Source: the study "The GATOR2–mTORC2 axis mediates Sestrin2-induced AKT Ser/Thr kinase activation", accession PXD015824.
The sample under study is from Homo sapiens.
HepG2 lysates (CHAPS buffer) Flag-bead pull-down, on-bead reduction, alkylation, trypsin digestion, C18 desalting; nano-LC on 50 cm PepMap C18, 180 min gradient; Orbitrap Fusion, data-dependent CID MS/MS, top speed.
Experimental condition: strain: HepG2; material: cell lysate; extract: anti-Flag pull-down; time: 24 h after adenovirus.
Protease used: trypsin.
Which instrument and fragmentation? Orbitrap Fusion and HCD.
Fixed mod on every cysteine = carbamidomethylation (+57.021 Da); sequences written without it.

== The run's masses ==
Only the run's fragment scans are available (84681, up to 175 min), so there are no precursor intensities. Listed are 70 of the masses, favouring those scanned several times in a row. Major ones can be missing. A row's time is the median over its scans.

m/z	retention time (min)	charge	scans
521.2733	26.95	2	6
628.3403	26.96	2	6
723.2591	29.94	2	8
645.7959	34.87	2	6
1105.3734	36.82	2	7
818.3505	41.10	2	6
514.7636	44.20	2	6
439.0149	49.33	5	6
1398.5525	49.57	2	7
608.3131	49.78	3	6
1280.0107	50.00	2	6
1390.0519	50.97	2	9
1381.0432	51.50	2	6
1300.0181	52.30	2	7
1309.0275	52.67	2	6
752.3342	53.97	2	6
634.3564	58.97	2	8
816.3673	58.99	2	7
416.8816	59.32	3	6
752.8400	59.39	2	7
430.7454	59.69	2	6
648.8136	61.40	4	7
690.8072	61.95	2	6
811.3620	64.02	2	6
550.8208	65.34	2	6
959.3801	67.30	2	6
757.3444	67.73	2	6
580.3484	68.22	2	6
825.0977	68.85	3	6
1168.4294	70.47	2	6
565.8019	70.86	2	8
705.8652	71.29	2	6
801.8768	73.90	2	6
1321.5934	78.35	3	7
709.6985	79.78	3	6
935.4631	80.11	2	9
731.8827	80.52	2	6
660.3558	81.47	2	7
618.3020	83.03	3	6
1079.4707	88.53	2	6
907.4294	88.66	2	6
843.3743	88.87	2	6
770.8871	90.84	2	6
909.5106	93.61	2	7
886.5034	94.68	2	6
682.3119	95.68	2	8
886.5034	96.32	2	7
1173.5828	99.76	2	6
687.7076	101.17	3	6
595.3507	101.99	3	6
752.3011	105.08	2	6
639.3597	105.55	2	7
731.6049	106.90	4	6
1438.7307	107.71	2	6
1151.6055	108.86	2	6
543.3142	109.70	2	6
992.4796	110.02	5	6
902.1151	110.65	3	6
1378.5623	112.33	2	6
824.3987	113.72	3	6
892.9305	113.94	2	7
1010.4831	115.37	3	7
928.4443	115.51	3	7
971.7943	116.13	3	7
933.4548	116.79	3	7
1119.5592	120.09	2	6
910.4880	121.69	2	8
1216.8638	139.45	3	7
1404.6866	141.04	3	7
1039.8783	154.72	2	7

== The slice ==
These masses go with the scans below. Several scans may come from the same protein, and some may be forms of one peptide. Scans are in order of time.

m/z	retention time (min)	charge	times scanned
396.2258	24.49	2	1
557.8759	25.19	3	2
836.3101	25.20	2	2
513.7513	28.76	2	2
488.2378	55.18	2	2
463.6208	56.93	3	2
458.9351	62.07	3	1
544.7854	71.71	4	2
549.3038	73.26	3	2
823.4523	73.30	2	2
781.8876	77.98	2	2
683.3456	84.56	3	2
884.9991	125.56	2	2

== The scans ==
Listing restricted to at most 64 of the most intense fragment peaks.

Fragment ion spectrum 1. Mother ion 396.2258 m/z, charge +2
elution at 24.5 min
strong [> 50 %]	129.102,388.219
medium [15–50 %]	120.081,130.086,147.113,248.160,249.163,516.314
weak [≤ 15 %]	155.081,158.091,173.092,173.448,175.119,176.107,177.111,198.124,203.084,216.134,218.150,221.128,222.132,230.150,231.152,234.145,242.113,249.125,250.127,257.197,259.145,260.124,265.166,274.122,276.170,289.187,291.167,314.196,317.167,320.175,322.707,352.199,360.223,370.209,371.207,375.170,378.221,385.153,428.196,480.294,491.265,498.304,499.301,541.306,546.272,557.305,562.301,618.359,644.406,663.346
Assignment: KTAMAAAK, 90%
From: Large ribosomal subunit protein eL24 (RPL24, P83731)
Interpreted peaks: 129.102 = y1-H2O, 130.086 = y1-NH3, 147.113 = y1, 218.150 = y2, 230.150 = b2, 289.187 = y3, 360.223 = y4, 491.265 = y5, 562.301 = y6, 663.346 = y7

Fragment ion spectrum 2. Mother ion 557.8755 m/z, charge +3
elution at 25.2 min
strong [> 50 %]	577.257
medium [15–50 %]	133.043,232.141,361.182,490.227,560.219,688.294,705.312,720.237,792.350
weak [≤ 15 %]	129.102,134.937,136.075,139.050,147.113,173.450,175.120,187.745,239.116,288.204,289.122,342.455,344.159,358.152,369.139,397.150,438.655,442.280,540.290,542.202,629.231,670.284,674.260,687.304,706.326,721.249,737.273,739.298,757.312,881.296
Assignment: YGHSDCCSQSEEGR, 99%
From: Alpha-fetoprotein (AFP, P02771)
Interpreted peaks: 133.043 = imm. C(cam), 136.075 = imm. Y, 175.120 = y1, 232.141 = y2, 344.159 = y3-NH3, 358.152 = b3, 361.182 = y3, 397.150 = int. GHSD, 490.227 = y4, 542.202 = b5-H2O, 560.219 = b5, 577.257 = y5, 687.304 = y6-H2O, 688.294 = y6-NH3, 705.312 = y6, 720.237 = b6, 792.350 = y7

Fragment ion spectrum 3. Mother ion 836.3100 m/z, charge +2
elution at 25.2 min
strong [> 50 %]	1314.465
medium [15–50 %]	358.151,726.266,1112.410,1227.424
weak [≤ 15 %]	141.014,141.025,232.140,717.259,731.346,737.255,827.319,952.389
Assignment: YGHSDCCSQSEEGR, 90%
From: Alpha-fetoprotein (AFP, P02771)
Interpreted peaks: 232.140 = y2, 358.151 = b3, 717.259 = y12-H2O^2+, 726.266 = y12^2+, 1112.410 = y9, 1227.424 = y10, 1314.465 = y11

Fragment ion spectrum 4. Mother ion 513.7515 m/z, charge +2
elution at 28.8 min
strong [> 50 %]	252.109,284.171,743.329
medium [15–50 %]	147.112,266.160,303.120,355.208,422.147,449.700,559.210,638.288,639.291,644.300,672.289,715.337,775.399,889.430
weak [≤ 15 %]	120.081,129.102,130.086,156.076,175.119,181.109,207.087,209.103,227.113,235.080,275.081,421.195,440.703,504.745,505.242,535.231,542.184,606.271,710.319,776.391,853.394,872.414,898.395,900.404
Assignment: HNCFLAHK, 99%
From: Alpha-fetoprotein (AFP, P02771)
Interpreted peaks: 120.081 = imm. F, 129.102 = y1-H2O, 130.086 = y1-NH3, 147.112 = y1, 181.109 = int. AH-CO, 209.103 = int. AH, 235.080 = b2-NH3, 252.109 = b2, 266.160 = y2-H2O, 275.081 = int. NC, 284.171 = y2, 355.208 = y3, 422.147 = int. NCF, 440.703 = b7^2+, 504.745 = precursor-H2O^2+, 505.242 = precursor-NH3^2+, 535.231 = int. NCFL, 542.184 = b4-NH3, 559.210 = b4, 644.300 = a5, 672.289 = b5, 715.337 = a6, 743.329 = b6, 775.399 = y6, 872.414 = y7-NH3, 889.430 = y7

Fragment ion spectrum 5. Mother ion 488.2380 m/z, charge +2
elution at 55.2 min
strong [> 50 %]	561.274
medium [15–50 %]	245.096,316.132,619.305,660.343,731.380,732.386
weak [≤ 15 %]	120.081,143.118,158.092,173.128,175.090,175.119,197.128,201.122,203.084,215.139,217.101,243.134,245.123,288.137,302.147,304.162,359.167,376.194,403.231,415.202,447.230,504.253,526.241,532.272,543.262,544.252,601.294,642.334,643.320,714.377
Assignment: [Acetyl]-MAAAAGGAASR, 90%
From: Homeobox protein goosecoid-2 (GSC2, O15499)
Interpreted peaks: 158.092 = y1-NH3, 175.119 = y1, 217.101 = a2, 245.096 = b2, 245.123 = y2-NH3, 288.137 = a3, 316.132 = b3, 642.334 = y8-H2O, 643.320 = y8-NH3, 660.343 = y8, 731.380 = y9

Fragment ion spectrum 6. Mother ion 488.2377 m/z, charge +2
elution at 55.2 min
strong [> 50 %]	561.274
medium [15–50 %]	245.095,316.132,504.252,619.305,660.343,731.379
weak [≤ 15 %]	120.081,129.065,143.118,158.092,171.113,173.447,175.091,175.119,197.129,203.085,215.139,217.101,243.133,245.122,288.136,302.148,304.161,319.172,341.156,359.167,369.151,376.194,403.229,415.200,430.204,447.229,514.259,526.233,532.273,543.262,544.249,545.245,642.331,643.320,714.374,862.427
The same precursor as scan 5 and at about the same time. Recurring here: scan 5's b2, b3, y1, y8 and y9.
Assignment: [Acetyl]-MAAAAGGAASR, 90%
From: Homeobox protein goosecoid-2 (GSC2, O15499)
Interpreted peaks: 129.065 = int. AG, 158.092 = y1-NH3, 175.119 = y1, 217.101 = a2, 245.095 = b2, 245.122 = y2-NH3, 288.136 = a3, 316.132 = b3, 642.331 = y8-H2O, 643.320 = y8-NH3, 660.343 = y8, 731.379 = y9

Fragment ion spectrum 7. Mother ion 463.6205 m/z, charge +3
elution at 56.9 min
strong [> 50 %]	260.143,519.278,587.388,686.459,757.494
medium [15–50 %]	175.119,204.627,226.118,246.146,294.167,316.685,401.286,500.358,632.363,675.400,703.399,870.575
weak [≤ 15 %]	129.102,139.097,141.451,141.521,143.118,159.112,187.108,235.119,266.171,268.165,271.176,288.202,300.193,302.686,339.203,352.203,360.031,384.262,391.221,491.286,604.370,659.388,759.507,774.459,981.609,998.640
Assignment: RHPQLAVSVILR, 99%
From: Alpha-fetoprotein (AFP, P02771)
Interpreted peaks: 175.119 = y1, 187.108 = b3-H2O^2+, 226.118 = int. PQ, 235.119 = int. HP, 260.143 = b4^2+, 266.171 = a2, 271.176 = y2-NH3, 288.202 = y2, 294.167 = b2, 300.193 = int. SVI, 316.685 = b5^2+, 339.203 = int. PQL, 352.203 = b6^2+, 384.262 = y3-NH3, 391.221 = b3, 401.286 = y3, 491.286 = a4, 500.358 = y4, 519.278 = b4, 587.388 = y5, 604.370 = a5, 632.363 = b5, 675.400 = a6, 686.459 = y6, 703.399 = b6, 757.494 = y7, 870.575 = y8, 981.609 = y9-NH3, 998.640 = y9

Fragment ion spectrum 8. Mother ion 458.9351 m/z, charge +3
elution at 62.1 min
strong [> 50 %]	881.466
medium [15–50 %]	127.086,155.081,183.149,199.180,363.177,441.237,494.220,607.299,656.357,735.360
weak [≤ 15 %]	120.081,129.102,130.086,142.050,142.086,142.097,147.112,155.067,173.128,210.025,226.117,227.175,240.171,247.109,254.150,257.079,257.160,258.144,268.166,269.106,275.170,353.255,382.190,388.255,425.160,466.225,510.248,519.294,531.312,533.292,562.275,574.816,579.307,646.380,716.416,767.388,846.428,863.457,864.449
Assignment: ILGPIPQHMIQK, 99%
From: Dual specificity protein kinase CLK4 (CLK4, Q9HAZ1)
Interpreted peaks: 127.086 = int. GP-CO, 129.102 = y1-H2O, 130.086 = y1-NH3, 147.112 = y1, 155.081 = int. GP, 199.180 = a2, 226.117 = int. PQ, 227.175 = b2, 257.160 = y2-H2O, 258.144 = y2-NH3, 268.166 = int. LGP, 269.106 = int. HM, 275.170 = y2, 363.177 = int. PQH, 382.190 = int. HMI, 388.255 = y3, 441.237 = y7^2+, 494.220 = int. PQHM, 510.248 = int. QHMI, 519.294 = y4, 574.816 = y10^2+, 607.299 = int. PQHMI, 656.357 = y5, 735.360 = int. PQHMIQ, 767.388 = y6-NH3, 864.449 = y7-NH3, 881.466 = y7

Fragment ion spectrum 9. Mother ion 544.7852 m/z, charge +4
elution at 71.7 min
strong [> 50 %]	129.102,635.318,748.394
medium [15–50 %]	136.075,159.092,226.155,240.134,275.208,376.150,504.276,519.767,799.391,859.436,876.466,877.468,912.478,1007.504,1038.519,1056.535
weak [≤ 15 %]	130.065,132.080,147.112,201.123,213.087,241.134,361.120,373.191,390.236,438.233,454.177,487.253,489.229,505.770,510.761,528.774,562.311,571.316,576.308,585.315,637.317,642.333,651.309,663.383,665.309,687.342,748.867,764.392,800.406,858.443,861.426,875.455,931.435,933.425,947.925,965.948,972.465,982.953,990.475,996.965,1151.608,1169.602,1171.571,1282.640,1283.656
Assignment: EKPKPTPDYLMQLMNDKK, 99%
From: KH domain-containing RNA-binding protein QKI (QKI, Q96PU8)
Interpreted peaks: 129.102 = y1-H2O, 136.075 = imm. Y, 147.112 = y1, 213.087 = int. PD, 226.155 = int. KP, 240.134 = b2-H2O, 275.208 = y2, 361.120 = int. MND, 373.191 = int. LMQ, 376.150 = int. PDY, 390.236 = y3, 438.233 = b8-H2O^2+, 487.253 = y4-NH3, 504.276 = y4, 519.767 = b9-H2O^2+, 528.774 = b9^2+, 576.308 = b10-H2O^2+, 585.315 = b10^2+, 635.318 = y5, 642.333 = y10^2+, 663.383 = b6-H2O, 748.394 = y6, 858.443 = y7-H2O, 859.436 = y7-NH3, 875.455 = b8-H2O, 876.466 = y7, 990.475 = y8-NH3, 1007.504 = y8, 1038.519 = b9-H2O, 1056.535 = b9, 1151.608 = b10-H2O, 1169.602 = b10, 1282.640 = b11-H2O, 1283.656 = y10

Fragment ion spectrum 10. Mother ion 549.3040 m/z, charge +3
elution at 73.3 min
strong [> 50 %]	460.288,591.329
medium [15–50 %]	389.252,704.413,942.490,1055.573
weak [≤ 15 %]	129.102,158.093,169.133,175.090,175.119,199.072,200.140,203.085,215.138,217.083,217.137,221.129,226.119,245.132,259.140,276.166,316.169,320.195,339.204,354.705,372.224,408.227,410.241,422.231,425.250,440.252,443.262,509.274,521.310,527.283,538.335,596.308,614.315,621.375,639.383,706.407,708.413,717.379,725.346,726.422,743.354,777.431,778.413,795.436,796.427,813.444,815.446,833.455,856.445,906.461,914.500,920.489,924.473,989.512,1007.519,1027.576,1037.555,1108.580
Assignment: KAPQLTSSELMAITR, 99%
From: Alpha-fetoprotein (AFP, P02771)
Interpreted peaks: 158.093 = y1-NH3, 175.090 = int. MA-CO, 175.119 = y1, 199.072 = int. SE-H2O, 200.140 = b2, 203.085 = int. MA, 215.138 = int. LT, 217.083 = int. SE, 217.137 = int. LM-CO, 226.119 = int. PQ, 245.132 = int. LM, 259.140 = y2-NH3, 276.166 = y2, 316.169 = int. LMA, 320.195 = b6^2+, 339.204 = int. PQL, 354.705 = b7-H2O^2+, 372.224 = y3-NH3, 389.252 = y3, 408.227 = b4-NH3, 410.241 = int. APQL, 425.250 = b4, 440.252 = int. PQLT, 443.262 = y4-NH3, 460.288 = y4, 521.310 = b5-NH3, 527.283 = int. PQLTS, 538.335 = b5, 591.329 = y5, 614.315 = int. PQLTSS, 621.375 = b6-H2O, 639.383 = b6, 704.413 = y6, 795.436 = b8-H2O, 796.427 = b8-NH3, 813.444 = b8, 815.446 = y7-H2O, 833.455 = y7, 914.500 = a9, 920.489 = y8, 924.473 = b9-H2O, 942.490 = b9, 989.512 = y9-H2O, 1007.519 = y9, 1027.576 = a10, 1037.555 = b10-H2O, 1055.573 = b10

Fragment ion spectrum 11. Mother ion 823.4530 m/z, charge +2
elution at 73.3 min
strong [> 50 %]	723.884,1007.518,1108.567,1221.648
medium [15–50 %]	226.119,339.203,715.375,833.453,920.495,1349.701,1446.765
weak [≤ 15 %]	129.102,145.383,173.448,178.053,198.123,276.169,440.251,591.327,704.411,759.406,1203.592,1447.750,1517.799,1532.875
The same neutral mass as scan 10, at another charge and at about the same time. The peaks in common include that scan's y2, y5, y6, y7, y8 and y9.
Assignment: KAPQLTSSELMAITR, 99%
From: Alpha-fetoprotein (AFP, P02771)
Interpreted peaks: 198.123 = int. PQ-CO, 226.119 = int. PQ, 276.169 = y2, 339.203 = int. PQL, 440.251 = int. PQLT, 591.327 = y5, 704.411 = y6, 715.375 = y13-NH3^2+, 723.884 = y13^2+, 759.406 = y14^2+, 833.453 = y7, 920.495 = y8, 1007.518 = y9, 1108.567 = y10, 1221.648 = y11, 1349.701 = y12, 1446.765 = y13, 1517.799 = y14

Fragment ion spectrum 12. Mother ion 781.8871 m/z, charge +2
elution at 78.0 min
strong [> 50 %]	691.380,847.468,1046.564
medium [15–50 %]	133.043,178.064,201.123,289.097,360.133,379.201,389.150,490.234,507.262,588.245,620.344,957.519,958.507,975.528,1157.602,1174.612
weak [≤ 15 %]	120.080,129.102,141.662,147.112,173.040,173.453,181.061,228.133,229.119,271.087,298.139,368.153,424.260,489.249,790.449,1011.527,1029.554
Assignment: DLCQAQGVALQTMK, 99%
From: Alpha-fetoprotein (AFP, P02771)
Interpreted peaks: 129.102 = y1-H2O, 133.043 = imm. C(cam), 147.112 = y1, 201.123 = a2, 228.133 = int. GVA, 229.119 = b2, 289.097 = int. CQ, 360.133 = int. CQA, 379.201 = y3, 389.150 = b3, 489.249 = y4-H2O, 490.234 = y4-NH3, 507.262 = y4, 588.245 = b5, 620.344 = y5, 691.380 = y6, 790.449 = y7, 847.468 = y8, 957.519 = y9-H2O, 958.507 = y9-NH3, 975.528 = y9, 1046.564 = y10, 1157.602 = y11-NH3, 1174.612 = y11

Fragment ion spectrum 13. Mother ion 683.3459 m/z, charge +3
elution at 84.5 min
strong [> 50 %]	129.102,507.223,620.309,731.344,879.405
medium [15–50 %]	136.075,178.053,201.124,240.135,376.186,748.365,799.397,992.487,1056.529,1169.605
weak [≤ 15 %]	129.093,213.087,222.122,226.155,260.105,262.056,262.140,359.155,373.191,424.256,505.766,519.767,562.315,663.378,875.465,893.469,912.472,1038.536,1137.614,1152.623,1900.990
Compared with scan 9, the neutral mass is about 128.10 Da lighter. The peaks in common include scan 9's b9 and b10. Shifted by that mass: that scan's y3 to 262.140 (y2 here), y4 to 376.186 (y3 here), y5 to 507.223 (y4 here), y6 to 620.309 (y5 here), y7 to 748.365 (y6 here).
Assignment: EKPKPTPDYLMQLMNDK, 99%
From: KH domain-containing RNA-binding protein QKI (QKI, Q96PU8)
Interpreted peaks: 129.102 = y1-H2O, 136.075 = imm. Y, 213.087 = int. PD, 226.155 = int. KP, 240.135 = b2-H2O, 260.105 = int. MQ, 262.140 = y2, 359.155 = y3-NH3, 373.191 = int. LMQ, 376.186 = y3, 424.256 = int. PKPT, 507.223 = y4, 519.767 = b9-H2O^2+, 620.309 = y5, 663.378 = b6-H2O, 731.344 = y6-NH3, 748.365 = y6, 875.465 = b8-H2O, 879.405 = y7, 893.469 = b8, 992.487 = y8, 1038.536 = b9-H2O, 1056.529 = b9, 1169.605 = b10, 1900.990 = y16-H2O

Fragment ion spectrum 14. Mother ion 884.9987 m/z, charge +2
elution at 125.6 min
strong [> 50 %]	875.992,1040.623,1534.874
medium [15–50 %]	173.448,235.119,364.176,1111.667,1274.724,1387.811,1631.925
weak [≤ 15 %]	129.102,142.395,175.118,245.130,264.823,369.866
Assignment: HPFLYAPTILLWAAR, 99%
From: Alpha-fetoprotein (AFP, P02771)
Interpreted peaks: 175.118 = y1, 235.119 = b2, 245.130 = int. PF, 364.176 = b3-H2O, 875.992 = precursor-H2O^2+, 1040.623 = y9, 1111.667 = y10, 1274.724 = y11, 1387.811 = y12, 1534.874 = y13, 1631.925 = y14

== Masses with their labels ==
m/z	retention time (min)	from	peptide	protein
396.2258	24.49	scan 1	KTAMAAAK	RPL24
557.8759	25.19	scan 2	YGHSDCCSQSEEGR	AFP
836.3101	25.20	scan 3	YGHSDCCSQSEEGR	AFP
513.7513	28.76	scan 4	HNCFLAHK	AFP
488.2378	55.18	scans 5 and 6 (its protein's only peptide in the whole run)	[Acetyl]-MAAAAGGAASR	GSC2 (rests on one peptide)
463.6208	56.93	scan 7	RHPQLAVSVILR	AFP
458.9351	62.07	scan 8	ILGPIPQHMIQK	CLK4
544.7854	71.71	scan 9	EKPKPTPDYLMQLMNDKK	QKI
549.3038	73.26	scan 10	KAPQLTSSELMAITR	AFP
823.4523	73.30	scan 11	KAPQLTSSELMAITR	AFP
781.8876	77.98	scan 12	DLCQAQGVALQTMK	AFP
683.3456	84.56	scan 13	EKPKPTPDYLMQLMNDK	QKI
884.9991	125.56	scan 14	HPFLYAPTILLWAAR	AFP

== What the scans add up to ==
- Scans 2, 3, 4, 7, 10, 11, 12 and 14: 6 peptides of Alpha-fetoprotein (AFP, P02771). These scans cover residues 108-129, 170-184, 361-372, 438-452 and 536-549 of its 609 residues.
- Scans 9 and 13: 2 peptides of KH domain-containing RNA-binding protein QKI (QKI, Q96PU8). These scans cover residues 9-26 of its 341 residues.